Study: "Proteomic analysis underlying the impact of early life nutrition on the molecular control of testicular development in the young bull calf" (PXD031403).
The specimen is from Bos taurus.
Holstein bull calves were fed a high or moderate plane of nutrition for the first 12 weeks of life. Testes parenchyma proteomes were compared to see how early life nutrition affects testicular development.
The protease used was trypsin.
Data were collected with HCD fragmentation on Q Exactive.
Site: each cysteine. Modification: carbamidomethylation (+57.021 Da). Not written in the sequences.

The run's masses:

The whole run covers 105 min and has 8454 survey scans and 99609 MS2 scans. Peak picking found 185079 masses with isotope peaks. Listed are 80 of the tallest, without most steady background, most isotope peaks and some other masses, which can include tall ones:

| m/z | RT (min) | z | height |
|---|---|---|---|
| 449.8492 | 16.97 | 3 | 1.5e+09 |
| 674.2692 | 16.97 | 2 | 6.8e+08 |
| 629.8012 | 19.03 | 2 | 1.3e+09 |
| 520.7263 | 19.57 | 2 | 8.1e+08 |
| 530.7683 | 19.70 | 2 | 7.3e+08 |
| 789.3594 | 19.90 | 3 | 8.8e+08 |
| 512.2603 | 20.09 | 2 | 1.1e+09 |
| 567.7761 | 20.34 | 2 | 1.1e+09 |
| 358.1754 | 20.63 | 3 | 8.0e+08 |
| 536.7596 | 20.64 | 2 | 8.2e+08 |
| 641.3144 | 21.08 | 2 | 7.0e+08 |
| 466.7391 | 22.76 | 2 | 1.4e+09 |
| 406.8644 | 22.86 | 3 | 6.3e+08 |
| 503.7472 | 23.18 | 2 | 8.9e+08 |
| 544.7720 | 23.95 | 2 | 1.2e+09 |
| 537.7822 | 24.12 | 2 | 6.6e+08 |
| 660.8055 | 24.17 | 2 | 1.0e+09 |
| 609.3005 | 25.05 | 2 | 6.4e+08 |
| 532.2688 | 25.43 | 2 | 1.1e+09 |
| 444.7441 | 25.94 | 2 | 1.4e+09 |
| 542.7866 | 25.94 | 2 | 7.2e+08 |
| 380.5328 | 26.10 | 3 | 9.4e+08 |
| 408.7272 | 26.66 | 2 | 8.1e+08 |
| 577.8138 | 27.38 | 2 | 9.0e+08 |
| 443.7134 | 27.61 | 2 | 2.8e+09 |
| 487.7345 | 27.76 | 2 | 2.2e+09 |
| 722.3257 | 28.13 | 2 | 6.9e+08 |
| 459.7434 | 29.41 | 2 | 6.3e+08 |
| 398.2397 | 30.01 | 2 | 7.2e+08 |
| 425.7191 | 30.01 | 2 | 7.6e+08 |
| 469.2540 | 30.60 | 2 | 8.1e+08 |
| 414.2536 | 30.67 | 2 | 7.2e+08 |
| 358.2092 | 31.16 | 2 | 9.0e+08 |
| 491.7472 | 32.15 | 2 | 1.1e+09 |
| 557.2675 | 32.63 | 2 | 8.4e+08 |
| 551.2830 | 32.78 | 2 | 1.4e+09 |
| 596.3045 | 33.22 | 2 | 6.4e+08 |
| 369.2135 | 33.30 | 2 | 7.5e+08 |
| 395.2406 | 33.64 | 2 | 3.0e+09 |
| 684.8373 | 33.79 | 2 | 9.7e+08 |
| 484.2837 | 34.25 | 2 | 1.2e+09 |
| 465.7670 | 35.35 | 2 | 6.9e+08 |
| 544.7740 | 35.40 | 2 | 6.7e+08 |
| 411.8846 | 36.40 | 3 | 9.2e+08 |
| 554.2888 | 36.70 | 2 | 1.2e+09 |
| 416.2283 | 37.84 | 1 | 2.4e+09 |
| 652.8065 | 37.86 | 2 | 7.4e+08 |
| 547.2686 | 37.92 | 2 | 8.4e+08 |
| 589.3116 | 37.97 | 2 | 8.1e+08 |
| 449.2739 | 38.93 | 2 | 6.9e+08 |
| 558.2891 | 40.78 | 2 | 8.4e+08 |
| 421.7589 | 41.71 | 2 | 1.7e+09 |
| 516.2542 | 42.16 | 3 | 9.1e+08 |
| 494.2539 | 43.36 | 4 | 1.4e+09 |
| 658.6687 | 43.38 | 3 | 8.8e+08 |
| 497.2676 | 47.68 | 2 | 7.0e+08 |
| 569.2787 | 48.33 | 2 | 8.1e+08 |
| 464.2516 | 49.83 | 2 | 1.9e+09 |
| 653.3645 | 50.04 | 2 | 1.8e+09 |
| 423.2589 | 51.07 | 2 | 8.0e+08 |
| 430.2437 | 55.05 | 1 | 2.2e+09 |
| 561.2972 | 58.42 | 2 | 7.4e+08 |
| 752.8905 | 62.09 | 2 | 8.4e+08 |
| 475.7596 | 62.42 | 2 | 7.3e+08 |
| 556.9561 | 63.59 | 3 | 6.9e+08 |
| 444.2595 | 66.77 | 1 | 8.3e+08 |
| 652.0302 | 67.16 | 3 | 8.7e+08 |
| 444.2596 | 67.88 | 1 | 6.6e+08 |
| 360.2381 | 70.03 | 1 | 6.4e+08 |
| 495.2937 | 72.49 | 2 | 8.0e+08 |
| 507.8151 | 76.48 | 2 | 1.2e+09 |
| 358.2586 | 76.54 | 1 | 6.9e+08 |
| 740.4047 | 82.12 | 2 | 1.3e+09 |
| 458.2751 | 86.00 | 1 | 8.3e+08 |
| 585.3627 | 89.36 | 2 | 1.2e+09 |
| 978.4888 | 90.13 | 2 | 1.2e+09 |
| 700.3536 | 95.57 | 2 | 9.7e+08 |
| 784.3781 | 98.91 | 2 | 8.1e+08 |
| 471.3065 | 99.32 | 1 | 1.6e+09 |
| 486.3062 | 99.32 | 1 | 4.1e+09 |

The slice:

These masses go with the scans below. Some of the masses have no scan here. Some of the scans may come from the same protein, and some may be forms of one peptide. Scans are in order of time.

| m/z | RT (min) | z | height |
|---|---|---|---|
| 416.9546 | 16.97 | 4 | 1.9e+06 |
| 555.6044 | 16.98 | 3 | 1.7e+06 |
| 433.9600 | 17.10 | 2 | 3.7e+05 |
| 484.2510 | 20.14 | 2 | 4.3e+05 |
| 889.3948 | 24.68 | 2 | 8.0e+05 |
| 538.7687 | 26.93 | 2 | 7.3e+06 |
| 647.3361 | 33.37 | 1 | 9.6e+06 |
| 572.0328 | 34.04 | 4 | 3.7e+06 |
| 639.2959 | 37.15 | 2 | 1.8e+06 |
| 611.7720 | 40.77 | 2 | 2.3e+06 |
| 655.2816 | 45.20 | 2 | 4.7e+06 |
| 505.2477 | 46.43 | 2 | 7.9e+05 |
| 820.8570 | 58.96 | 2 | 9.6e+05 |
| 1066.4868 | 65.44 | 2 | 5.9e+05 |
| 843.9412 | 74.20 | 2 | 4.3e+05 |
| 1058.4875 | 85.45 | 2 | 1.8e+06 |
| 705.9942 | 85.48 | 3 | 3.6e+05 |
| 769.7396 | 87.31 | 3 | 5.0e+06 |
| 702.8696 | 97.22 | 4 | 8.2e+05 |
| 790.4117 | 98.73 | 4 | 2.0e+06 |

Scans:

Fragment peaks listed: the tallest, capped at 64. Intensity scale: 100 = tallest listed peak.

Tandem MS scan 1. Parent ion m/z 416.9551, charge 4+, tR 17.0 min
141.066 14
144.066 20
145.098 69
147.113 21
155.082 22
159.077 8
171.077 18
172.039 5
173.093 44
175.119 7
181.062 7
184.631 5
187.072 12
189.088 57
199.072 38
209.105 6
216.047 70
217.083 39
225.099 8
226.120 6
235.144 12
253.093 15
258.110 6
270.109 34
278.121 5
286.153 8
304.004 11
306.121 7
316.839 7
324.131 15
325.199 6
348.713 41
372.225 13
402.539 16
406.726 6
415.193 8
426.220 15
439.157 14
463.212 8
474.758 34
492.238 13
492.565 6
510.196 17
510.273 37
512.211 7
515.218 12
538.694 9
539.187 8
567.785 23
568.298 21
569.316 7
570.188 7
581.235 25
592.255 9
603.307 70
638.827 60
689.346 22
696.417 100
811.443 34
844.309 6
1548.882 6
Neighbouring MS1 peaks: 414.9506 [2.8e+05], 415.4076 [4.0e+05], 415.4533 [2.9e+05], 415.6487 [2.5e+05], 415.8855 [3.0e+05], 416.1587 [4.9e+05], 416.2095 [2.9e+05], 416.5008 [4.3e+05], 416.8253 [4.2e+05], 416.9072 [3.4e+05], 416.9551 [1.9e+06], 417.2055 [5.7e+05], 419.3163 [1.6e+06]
Peptide matches:
#1 ATDTAADAHDPARPGAK (confidence 99%)
Peak labels: 145.10 = a2+; 147.11 = y1+; 155.08 = b2-H2O+; 159.08 = int. AD-CO; 173.09 = b2+; 187.07 = int. AD; 189.09 = int. TD-CO; 199.07 = int. TD-H2O; 209.11 = int. AH; 217.08 = int. TD; 225.10 = int. HD-CO; 226.12 = int. PGA; 253.09 = int. HD; 258.11 = int. AAD; 270.11 = b3-H2O+; 316.84 = y9+++; 324.13 = int. DAH; 325.20 = int. PAR; 348.71 = y7++; 372.23 = y4+; 402.54 = y12+++; 426.22 = y13+++; 439.16 = int. DAHD; 474.76 = y9++; 510.27 = y10++; 567.79 = y11++; 603.31 = y12++; 638.83 = y13++; 689.35 = y14++; 696.42 = y7+; 811.44 = y8+

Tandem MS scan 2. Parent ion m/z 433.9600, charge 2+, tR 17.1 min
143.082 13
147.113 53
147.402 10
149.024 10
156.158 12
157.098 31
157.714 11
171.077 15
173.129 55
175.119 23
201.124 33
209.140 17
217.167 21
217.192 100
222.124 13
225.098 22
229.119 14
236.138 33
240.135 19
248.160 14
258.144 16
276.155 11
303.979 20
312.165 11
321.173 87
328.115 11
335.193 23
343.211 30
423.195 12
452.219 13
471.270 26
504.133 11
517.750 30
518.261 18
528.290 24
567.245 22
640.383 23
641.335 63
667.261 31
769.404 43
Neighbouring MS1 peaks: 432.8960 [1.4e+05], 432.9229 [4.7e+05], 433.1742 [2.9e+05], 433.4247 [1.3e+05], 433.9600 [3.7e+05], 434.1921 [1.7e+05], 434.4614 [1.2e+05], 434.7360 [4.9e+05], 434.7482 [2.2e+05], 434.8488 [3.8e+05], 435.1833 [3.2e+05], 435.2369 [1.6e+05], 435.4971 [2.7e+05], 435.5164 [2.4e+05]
Peptide matches: not identified

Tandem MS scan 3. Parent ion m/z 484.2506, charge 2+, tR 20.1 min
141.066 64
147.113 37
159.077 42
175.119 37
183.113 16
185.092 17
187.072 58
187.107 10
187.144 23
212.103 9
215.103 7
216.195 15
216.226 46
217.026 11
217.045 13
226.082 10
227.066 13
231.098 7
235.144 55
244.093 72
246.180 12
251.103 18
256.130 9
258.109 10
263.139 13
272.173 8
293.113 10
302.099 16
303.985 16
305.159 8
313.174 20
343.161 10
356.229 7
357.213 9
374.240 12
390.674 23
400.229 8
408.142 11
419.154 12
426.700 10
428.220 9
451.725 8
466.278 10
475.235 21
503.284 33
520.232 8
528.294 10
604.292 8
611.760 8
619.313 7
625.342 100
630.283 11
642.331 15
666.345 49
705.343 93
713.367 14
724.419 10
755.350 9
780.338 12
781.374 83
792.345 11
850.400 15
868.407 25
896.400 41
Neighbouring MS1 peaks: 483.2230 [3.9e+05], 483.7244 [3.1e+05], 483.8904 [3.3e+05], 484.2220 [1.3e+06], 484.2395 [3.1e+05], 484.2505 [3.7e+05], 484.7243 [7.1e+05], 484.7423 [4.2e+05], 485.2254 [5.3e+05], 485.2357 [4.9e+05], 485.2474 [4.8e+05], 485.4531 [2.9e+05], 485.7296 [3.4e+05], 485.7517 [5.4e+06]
Peptide matches:
#1 DQVPQGAPR (confidence 99%)
Peak labels: 175.12 = y1+; 226.08 = b2-H2O+; 227.07 = b2-NH3+; 244.09 = b2+; 256.13 = y5-NH3++; 272.17 = y2+; 313.17 = y6++; 343.16 = b3+; 400.23 = y4+; 528.29 = y5+; 625.34 = y6+; 724.42 = y7+
Probable second peptide in the scan: ADDYEQVK, charge 2, m/z 484.22; its peaks: 147.11 = y1+; 187.07 = b2+; 246.18 = y2+; 302.10 = b3+; 374.24 = y3+; 503.28 = y4+; 666.35 = y5+; 781.37 = y6+; 896.40 = y7+

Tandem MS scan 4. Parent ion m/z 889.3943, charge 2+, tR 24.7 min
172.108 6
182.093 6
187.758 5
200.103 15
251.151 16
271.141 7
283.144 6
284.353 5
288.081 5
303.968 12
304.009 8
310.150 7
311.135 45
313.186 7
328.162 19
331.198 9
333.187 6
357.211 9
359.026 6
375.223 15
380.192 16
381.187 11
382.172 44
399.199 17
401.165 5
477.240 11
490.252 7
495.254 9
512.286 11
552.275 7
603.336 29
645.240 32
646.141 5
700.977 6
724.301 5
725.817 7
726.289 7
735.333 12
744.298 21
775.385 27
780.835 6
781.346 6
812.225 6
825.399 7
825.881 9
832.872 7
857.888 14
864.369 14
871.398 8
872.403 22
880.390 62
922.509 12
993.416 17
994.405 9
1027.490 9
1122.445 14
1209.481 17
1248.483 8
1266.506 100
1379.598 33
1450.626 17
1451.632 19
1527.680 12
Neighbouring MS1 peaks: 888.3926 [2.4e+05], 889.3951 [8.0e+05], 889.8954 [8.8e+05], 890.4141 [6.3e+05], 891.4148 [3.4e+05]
Peptide matches:
#1 QAQALGSEEEEESGSAR (confidence 99%)
Peak labels: 172.11 = a2+; 182.09 = b2-H2O+; 200.10 = b2+; 271.14 = int. AQA; 310.15 = b3-H2O+; 311.14 = b3-NH3+; 313.19 = int. QAL; 328.16 = b3+; 333.19 = y3+; 381.19 = b4-H2O+; 382.17 = b4-NH3+; 399.20 = b4+; 477.24 = y5+; 495.25 = b5-NH3+; 512.29 = b5+; 552.28 = b6-NH3+; 725.82 = y14++; 735.33 = y7+; 780.84 = y15-H2O++; 781.35 = y15-NH3++; 864.37 = y8+; 880.39 = precursor-H2O++; 993.42 = y9+; 1122.45 = y10+; 1209.48 = y11+; 1248.48 = y12-H2O+; 1266.51 = y12+; 1379.60 = y13+; 1450.63 = y14+; 1451.63 = y14+ isotope

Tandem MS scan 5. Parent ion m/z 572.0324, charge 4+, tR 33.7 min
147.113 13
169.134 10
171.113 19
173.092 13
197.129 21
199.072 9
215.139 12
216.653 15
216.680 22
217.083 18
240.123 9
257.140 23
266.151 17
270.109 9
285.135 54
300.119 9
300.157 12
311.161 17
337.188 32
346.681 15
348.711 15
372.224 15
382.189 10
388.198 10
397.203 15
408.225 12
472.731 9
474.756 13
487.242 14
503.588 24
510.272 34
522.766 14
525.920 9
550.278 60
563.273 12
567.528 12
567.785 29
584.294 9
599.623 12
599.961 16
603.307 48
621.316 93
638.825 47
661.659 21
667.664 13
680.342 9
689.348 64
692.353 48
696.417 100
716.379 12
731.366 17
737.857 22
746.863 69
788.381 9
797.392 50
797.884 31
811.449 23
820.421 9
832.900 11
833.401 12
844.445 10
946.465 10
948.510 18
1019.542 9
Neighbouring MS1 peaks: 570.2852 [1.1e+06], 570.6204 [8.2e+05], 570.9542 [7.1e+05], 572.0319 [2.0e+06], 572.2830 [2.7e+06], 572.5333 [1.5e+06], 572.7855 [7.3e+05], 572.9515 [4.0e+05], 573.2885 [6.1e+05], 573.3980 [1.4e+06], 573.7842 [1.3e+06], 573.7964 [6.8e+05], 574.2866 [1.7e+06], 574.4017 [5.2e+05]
Against scan 1, this peptide measures about 620.31 Da heavier. Shared peaks include that scan's y7++, y8+, y9++, y10++, y11++, y12++, y13++ and y14++.
Peptide matches:
#1 HFPPAAATDTAADAHDPARPGAK (confidence 99%)
Peak labels: 147.11 = y1+; 173.09 = int. AT; 199.07 = int. TD-H2O; 217.08 = int. TD; 240.12 = b4++; 257.14 = a2+; 266.15 = int. PPA; 285.14 = b2+; 311.16 = b6++; 337.19 = int. PPAA; 346.68 = b7++; 348.71 = y7++; 372.22 = y4+; 382.19 = b3+; 388.20 = b8-H2O++; 397.20 = b8++; 408.23 = int. PPAAA; 474.76 = y9++; 510.27 = y10++; 550.28 = b5+; 567.53 = precursor-H2O++++; 567.79 = y11++; 603.31 = y12++; 621.32 = b6+; 638.83 = y13++; 667.66 = y21+++; 680.34 = y14-H2O++; 689.35 = y14++; 692.35 = b7+; 696.42 = y7+; 737.86 = y15-H2O++; 746.86 = y15++; 788.38 = y16-H2O++; 797.39 = y16++; 811.45 = y8+; 832.90 = y17++; 833.40 = y17++ isotope; 948.51 = y9+; 1019.54 = y10+

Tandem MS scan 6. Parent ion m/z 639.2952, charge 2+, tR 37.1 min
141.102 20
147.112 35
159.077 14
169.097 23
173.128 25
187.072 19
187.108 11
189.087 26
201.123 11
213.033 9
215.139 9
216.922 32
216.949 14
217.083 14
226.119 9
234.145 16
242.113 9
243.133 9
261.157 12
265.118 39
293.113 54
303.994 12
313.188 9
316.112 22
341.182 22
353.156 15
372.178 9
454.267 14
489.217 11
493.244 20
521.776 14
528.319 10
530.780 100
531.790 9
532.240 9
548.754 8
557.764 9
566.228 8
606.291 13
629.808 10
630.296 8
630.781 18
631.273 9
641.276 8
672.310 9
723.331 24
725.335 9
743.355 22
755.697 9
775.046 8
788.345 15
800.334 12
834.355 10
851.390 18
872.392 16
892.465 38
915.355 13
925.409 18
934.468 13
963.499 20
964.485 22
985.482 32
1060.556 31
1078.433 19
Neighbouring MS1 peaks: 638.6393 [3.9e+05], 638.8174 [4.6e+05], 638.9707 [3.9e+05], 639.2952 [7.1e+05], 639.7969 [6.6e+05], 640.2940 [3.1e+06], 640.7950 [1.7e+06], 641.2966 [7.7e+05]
Peptide matches:
#1 YEIEHCLAN(+0.98)K (confidence 75%)
Peak labels: 147.11 = y1+; 265.12 = a2+; 293.11 = b2+; 372.18 = y6++; 493.24 = y8++; 548.75 = y9-H2O++; 557.76 = y9++; 606.29 = y5+; 630.30 = precursor-H2O++; 630.78 = precursor-NH3++; 672.31 = b5+; 743.36 = y6+; 872.39 = y7+; 985.48 = y8+

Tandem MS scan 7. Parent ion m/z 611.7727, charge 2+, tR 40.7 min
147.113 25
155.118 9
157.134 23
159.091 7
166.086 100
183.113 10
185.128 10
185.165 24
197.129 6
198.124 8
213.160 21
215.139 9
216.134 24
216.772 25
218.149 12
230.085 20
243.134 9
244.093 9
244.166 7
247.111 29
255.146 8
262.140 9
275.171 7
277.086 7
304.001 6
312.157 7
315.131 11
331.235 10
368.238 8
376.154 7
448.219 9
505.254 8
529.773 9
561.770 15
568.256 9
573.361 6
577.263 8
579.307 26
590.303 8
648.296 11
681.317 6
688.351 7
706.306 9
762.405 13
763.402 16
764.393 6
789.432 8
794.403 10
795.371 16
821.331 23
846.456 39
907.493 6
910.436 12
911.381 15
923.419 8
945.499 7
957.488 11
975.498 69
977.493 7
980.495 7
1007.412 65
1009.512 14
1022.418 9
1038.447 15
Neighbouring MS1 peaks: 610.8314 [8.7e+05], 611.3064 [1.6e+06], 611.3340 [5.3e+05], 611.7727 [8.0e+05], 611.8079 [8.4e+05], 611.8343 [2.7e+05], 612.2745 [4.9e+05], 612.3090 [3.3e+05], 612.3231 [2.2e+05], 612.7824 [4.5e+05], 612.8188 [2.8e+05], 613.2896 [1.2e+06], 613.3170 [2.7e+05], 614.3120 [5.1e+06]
Peptide matches:
#1 SKWDEEWDK (confidence 99%)
Peak labels: 147.11 = y1+; 159.09 = imm(W); 198.12 = b2-H2O+; 216.13 = b2+; 262.14 = y2+; 315.13 = b5-NH3++; 448.22 = y3+; 568.26 = y8++; 577.26 = y4+; 706.31 = y5+; 821.33 = y6+; 1007.41 = y7+

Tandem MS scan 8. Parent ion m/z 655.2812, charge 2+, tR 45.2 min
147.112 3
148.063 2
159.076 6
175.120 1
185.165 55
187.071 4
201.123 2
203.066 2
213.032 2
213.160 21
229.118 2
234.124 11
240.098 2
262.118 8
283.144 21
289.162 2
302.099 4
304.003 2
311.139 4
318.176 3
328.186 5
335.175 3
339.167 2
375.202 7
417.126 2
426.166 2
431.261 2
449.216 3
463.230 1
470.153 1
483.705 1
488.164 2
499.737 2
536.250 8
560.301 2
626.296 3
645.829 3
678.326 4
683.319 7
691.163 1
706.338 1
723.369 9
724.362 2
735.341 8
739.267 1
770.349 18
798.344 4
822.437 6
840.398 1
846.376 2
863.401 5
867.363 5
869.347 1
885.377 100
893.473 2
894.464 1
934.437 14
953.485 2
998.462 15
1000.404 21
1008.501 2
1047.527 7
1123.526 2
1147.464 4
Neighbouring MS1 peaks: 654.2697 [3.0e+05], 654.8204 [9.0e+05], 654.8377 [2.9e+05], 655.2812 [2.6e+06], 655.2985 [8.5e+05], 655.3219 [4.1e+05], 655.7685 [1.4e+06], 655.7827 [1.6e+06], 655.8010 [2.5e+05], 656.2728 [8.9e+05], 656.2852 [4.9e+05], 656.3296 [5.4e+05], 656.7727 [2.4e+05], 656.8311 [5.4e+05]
Peptide matches:
#1 YFNSGDYNMAK (confidence 99%)
Peak labels: 147.11 = y1+; 201.12 = y2-NH3+; 283.14 = a2+; 311.14 = b2+; 463.23 = y4+; 626.30 = y5+; 798.34 = y7+; 867.36 = y8-H2O+; 885.38 = y8+
Probable second peptide in the scan: DADDAVYELNGK, charge 2, m/z 655.30; its peaks: 187.07 = b2+; 302.10 = b3+; 318.18 = y3+; 417.13 = b4+; 431.26 = y4+; 488.16 = b5+; 560.30 = y5+; 723.37 = y6+; 822.44 = y7+; 893.47 = y8+; 1008.50 = y9+; 1123.53 = y10+

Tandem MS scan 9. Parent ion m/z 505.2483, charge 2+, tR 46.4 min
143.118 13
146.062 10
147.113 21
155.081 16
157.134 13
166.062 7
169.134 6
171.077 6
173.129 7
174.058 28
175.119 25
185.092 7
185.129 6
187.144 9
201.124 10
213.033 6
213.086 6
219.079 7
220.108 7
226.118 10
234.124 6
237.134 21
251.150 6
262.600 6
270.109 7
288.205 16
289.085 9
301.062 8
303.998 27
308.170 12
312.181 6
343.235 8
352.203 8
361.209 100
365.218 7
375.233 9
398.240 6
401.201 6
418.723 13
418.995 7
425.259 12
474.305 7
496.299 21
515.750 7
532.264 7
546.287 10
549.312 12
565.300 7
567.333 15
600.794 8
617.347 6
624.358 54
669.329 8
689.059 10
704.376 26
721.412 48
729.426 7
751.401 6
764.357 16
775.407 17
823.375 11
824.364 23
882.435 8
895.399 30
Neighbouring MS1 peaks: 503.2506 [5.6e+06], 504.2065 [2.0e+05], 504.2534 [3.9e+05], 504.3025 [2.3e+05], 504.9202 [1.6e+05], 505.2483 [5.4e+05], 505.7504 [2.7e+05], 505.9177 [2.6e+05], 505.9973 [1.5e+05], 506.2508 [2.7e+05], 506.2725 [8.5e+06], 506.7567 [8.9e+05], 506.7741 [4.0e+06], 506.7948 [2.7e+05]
Peptide matches:
#1 (+42.01)-MDPGAALHR (confidence 99%)
Peak labels: 146.06 = a1+; 155.08 = int. PG; 157.13 = int. AL-CO; 174.06 = b1+; 175.12 = y1+; 185.09 = int. DP-CO; 185.13 = int. AL; 213.09 = int. DP; 226.12 = int. PGA; 251.15 = int. LH; 270.11 = int. DPG; 289.09 = b2+; 312.18 = y2+; 361.21 = y7++; 418.72 = y8++; 425.26 = y3+; 496.30 = y4+; 567.33 = y5+; 624.36 = y6+; 721.41 = y7+

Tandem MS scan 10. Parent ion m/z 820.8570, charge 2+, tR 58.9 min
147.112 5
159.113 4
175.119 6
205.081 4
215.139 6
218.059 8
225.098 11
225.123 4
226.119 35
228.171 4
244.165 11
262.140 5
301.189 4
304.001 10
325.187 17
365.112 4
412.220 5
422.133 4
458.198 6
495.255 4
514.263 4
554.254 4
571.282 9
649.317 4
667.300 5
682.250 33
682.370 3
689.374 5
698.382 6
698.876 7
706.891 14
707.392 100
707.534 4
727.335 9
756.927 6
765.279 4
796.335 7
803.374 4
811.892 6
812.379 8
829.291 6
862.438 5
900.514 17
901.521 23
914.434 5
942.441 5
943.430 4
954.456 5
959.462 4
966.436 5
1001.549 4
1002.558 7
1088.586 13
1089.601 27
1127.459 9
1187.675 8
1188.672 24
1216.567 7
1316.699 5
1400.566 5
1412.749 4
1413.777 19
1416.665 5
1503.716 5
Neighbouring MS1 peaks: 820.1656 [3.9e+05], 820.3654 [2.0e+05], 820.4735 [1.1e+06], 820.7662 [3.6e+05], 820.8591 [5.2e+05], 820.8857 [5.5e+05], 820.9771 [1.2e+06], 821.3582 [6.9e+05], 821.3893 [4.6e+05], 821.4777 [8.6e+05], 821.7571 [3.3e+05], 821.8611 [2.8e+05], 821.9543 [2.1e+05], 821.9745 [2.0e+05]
Peptide matches:
#1 NTQNLLQM(+15.99)PYGCGE (confidence 90%)
Peak labels: 205.08 = y2+; 365.11 = y3+; 422.13 = y4+; 458.20 = b4+; 554.25 = b5-NH3+; 571.28 = b5+; 682.25 = y6+; 829.29 = y7+; 942.44 = b8-NH3+; 959.46 = b8+

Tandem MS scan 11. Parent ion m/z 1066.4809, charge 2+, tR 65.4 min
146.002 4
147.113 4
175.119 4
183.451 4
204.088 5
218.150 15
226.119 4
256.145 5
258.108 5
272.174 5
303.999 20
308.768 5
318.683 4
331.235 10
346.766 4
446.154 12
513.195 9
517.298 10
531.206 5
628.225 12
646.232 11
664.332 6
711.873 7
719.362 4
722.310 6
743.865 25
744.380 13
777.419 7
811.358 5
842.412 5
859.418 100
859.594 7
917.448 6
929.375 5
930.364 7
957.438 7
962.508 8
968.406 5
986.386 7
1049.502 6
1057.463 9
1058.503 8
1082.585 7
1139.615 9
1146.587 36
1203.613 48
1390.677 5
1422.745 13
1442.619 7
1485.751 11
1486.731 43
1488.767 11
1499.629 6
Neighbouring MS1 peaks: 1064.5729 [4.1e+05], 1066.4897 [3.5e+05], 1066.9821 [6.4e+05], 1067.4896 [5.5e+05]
Peptide matches:
#1 EATNDDPWGPSGQLM(+15.99)GEIAK (confidence 99%)
Peak labels: 147.11 = y1+; 218.15 = y2+; 331.24 = y3+; 446.15 = int. TNDD; 513.20 = b5-H2O+; 517.30 = y5+; 531.21 = b5+; 628.23 = b6-H2O+; 646.23 = b6+; 664.33 = y6+; 711.87 = y14-CH4SO++; 743.87 = y14++; 777.42 = y7+; 929.38 = b8+; 957.44 = y18-H2O++; 962.51 = y9+; 986.39 = b9+; 1082.59 = y11-CH4SO+; 1146.59 = y11+; 1203.61 = y12+; 1422.75 = y14-CH4SO+; 1486.73 = y14+

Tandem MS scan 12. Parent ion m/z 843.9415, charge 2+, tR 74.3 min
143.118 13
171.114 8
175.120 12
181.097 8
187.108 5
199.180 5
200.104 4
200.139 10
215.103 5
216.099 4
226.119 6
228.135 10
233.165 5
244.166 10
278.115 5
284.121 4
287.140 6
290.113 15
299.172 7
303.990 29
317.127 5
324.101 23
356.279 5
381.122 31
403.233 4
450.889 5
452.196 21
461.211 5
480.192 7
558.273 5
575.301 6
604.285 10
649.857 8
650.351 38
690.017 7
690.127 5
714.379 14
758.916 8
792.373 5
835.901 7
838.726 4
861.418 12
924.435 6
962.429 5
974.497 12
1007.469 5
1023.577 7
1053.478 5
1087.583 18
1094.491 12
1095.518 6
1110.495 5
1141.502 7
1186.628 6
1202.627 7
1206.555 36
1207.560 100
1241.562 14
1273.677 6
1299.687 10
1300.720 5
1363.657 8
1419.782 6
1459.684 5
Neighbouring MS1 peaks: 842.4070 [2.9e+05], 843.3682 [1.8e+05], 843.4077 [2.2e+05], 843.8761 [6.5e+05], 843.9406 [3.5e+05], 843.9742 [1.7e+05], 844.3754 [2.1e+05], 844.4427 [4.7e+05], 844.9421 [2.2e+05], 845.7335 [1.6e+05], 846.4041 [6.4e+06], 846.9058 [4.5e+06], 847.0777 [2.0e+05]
Peptide matches:
#1 AVDQSVLLM(+15.99)RPEAEL (confidence 90%)
Peak labels: 143.12 = a2+; 171.11 = b2+; 558.27 = y5+; 714.38 = y6+; 861.42 = y7+; 974.50 = y8+; 1023.58 = y9-CH4SO+; 1087.58 = y9+; 1186.63 = y10+; 1273.68 = y11+

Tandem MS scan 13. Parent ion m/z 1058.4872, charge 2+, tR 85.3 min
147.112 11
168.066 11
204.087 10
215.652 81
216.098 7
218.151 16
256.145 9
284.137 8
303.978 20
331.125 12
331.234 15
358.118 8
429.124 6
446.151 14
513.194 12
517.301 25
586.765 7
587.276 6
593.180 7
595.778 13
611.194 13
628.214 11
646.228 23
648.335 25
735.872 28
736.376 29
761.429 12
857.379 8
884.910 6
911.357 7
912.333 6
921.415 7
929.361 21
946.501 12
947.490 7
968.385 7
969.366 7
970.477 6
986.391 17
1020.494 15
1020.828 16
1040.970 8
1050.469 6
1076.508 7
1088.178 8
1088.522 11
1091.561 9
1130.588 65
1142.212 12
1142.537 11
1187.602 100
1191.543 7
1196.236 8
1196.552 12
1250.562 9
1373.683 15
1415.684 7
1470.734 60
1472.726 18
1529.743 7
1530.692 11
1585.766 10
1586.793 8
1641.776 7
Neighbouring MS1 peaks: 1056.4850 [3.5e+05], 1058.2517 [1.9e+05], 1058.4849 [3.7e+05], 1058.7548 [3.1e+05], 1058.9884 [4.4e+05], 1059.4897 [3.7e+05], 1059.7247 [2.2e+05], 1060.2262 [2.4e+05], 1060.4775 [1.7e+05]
Compared with scan 11, this peptide measures about 15.99 Da lighter. The peaks in common include that scan's b6+, b8+, b9+, y1+, y2+, y3+ and y5+. Shifted by that mass: scan 11's y6+ to 648.34, y7+ to 761.43, y9+ to 946.50, y11+ to 1130.59, y12+ to 1187.60.
Peptide matches:
#1 EATNDDPWGPSGQLMGEIAK (confidence 99%)
Peak labels: 147.11 = y1+; 216.10 = int. TN; 218.15 = y2+; 256.15 = int. PW-CO; 284.14 = int. PW; 331.13 = int. TND; 331.23 = y3+; 446.15 = int. TNDD; 513.19 = b5-H2O+; 517.30 = y5+; 628.21 = b6-H2O+; 646.23 = b6+; 648.34 = y6+; 735.87 = y14++; 736.38 = y14++ isotope; 761.43 = y7+; 911.36 = b8-H2O+; 912.33 = b8-NH3+; 929.36 = b8+; 946.50 = y9+; 968.39 = b9-H2O+; 969.37 = b9-NH3+; 986.39 = b9+; 1130.59 = y11+; 1187.60 = y12+; 1373.68 = y13+; 1470.73 = y14+; 1585.77 = y15+

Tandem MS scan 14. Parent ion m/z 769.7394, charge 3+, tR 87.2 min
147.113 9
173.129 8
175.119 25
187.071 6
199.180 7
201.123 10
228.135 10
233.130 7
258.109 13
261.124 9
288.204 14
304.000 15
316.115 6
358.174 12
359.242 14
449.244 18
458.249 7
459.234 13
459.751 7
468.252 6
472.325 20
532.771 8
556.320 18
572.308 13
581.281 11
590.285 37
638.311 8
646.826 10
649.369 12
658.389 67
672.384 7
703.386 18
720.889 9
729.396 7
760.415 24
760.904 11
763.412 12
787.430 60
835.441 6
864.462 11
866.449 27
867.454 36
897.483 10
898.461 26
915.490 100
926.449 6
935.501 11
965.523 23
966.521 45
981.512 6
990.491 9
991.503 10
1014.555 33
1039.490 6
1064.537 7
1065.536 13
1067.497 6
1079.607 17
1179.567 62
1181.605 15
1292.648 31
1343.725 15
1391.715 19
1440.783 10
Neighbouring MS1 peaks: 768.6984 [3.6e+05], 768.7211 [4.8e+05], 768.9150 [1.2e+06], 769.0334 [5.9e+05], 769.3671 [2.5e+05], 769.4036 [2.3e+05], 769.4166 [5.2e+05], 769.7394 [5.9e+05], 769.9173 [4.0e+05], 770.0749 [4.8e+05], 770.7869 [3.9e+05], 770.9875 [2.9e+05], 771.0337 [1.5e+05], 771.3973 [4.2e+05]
Peptide matches: none found
Part of the spectrum fits: PPYTIVYFPVQGR, charge 2, m/z 768.91; its peaks: 175.12 = y1+; 358.17 = b3+; 556.32 = y5+; 572.31 = b5+; 703.39 = y6+; 866.45 = y7+; 965.52 = y8+; 981.51 = b8+

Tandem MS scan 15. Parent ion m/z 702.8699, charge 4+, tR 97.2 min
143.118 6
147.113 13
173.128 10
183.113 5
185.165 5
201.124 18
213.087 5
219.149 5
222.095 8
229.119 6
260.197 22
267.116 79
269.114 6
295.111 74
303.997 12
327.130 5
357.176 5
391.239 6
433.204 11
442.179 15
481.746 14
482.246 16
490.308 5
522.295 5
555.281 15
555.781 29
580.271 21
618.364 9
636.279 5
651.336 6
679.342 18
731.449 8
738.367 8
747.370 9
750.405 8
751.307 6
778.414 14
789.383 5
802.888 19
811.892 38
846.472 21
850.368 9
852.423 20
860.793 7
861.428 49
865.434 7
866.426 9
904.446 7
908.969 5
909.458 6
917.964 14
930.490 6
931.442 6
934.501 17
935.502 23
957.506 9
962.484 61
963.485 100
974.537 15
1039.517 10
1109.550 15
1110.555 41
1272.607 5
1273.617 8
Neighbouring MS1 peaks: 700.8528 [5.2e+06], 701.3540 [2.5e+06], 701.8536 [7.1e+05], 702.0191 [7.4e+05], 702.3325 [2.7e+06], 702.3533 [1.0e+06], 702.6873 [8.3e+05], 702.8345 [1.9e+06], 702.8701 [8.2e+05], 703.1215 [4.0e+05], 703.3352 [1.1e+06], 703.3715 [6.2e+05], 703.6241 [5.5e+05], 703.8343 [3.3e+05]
Peptide matches:
#1 EVADEVTRPRPAGDEVLQDIQVMLK (confidence 99%)
Peak labels: 147.11 = y1+; 201.12 = a2+; 229.12 = b2+; 260.20 = y2+; 357.18 = int. LQD; 391.24 = y3+; 490.31 = y4+; 618.36 = y5+; 731.45 = y6+; 738.37 = b14-H2O++; 747.37 = b14++; 802.89 = b15-H2O++; 811.89 = b15++; 846.47 = y7+; 852.42 = b16-H2O++; 860.79 = y23+++; 861.43 = b16++; 908.97 = b17-H2O++; 909.46 = b17-NH3++; 917.96 = b17++; 957.51 = y8-NH3+; 974.54 = y8+; 1039.52 = b19++
Probable second peptide in the scan: MYFPDVEFDIK, charge 2, m/z 702.33; its peaks: 295.11 = b2+; 442.18 = b3+; 522.30 = y4+; 651.34 = y5+; 750.41 = y6+; 865.43 = y7+; 962.48 = y8+; 1109.55 = y9+

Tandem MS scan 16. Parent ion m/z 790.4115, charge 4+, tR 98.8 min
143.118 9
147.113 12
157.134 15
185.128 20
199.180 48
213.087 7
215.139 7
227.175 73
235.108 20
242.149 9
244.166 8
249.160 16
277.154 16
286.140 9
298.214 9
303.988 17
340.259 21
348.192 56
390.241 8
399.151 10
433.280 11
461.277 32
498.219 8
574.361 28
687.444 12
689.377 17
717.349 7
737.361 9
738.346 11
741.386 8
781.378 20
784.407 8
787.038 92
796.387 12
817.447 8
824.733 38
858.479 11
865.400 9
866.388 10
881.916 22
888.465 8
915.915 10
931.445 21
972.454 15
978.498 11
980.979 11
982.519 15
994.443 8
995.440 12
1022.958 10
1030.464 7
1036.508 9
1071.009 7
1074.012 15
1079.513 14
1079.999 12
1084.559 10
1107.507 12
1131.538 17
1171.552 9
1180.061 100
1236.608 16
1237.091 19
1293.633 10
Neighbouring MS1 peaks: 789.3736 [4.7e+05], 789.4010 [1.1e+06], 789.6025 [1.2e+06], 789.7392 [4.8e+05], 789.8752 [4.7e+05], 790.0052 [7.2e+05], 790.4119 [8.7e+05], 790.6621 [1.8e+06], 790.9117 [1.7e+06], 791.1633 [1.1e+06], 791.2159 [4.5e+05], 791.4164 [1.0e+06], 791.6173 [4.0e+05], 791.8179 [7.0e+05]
Peptide matches:
#1 LLIYAILPDGEVVGDSARYEIEHCLANK (confidence 90%)
Peak labels: 147.11 = y1+; 157.13 = int. AI-CO; 185.13 = int. AI; 199.18 = a2+; 213.09 = int. PD; 227.18 = b2+; 235.11 = int. YA; 249.16 = int. IY-CO; 277.15 = int. IY; 286.14 = int. GEV; 298.21 = int. AIL; 340.26 = b3+; 348.19 = int. IYA; 390.24 = int. LIY; 399.15 = int. PDGE; 461.28 = int. LIYA; 498.22 = int. PDGEV; 574.36 = b5+; 687.44 = b6+; 787.04 = y21+++; 824.73 = y22+++; 881.92 = y15++; 931.45 = y16++; 980.98 = y17++; 1036.51 = y18-H2O++; 1074.01 = y19++; 1131.54 = y20++; 1171.55 = y21-NH3++; 1180.06 = y21++; 1236.61 = y22++

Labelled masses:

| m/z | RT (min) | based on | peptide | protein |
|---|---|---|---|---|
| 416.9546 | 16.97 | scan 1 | ATDTAADAHDPARPGAK | A2M |
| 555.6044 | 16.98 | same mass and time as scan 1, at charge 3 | ATDTAADAHDPARPGAK | A2M |
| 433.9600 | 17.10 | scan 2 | unknown | - |
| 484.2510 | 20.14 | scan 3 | DQVPQGAPR | PREX1 |
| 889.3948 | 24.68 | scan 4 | QAQALGSEEEEESGSAR | DNAJC17 |
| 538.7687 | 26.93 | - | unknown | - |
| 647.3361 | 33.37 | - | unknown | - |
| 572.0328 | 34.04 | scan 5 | HFPPAAATDTAADAHDPARPGAK | A2M |
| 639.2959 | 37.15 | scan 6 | YEIEHCLAN(+0.98)K (uncertain) | A2M, if the peptide is right |
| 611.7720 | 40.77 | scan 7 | SKWDEEWDK | CLINT1 |
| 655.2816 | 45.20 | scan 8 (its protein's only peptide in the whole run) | YFNSGDYNMAK | cAMP-regulated phosphoprotein 19 (A0A3Q1NDP8) (rests on one peptide) |
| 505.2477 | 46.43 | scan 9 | (+42.01)-MDPGAALHR | RAB12 |
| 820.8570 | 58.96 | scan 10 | NTQNLLQM(+15.99)PYGCGE | A2M |
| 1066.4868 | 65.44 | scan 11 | EATNDDPWGPSGQLM(+15.99)GEIAK | CLINT1 |
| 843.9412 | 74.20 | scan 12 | AVDQSVLLM(+15.99)RPEAEL | A2M |
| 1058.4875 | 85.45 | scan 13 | EATNDDPWGPSGQLMGEIAK | CLINT1 |
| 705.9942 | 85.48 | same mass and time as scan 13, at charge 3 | EATNDDPWGPSGQLMGEIAK | CLINT1 |
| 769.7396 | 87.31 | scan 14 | unknown | - |
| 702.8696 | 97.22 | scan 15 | EVADEVTRPRPAGDEVLQDIQVMLK | MCM5 |
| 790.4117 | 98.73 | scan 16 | LLIYAILPDGEVVGDSARYEIEHCLANK | A2M |

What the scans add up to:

- Scans 1, 5, 10, 12 and 16: 5 peptides of Alpha-2-macroglobulin (A2M, Q7SIH1). These scans cover residues 540-567, 599-613, 941-963 and 998-1011 of its 1510 residues. Scan 6 may belong here too.
- Scans 7, 11 and 13: 2 peptides of Clathrin interactor 1 (CLINT1, A7Z035). These scans cover residues 30-49 and 182-190 of its 643 residues.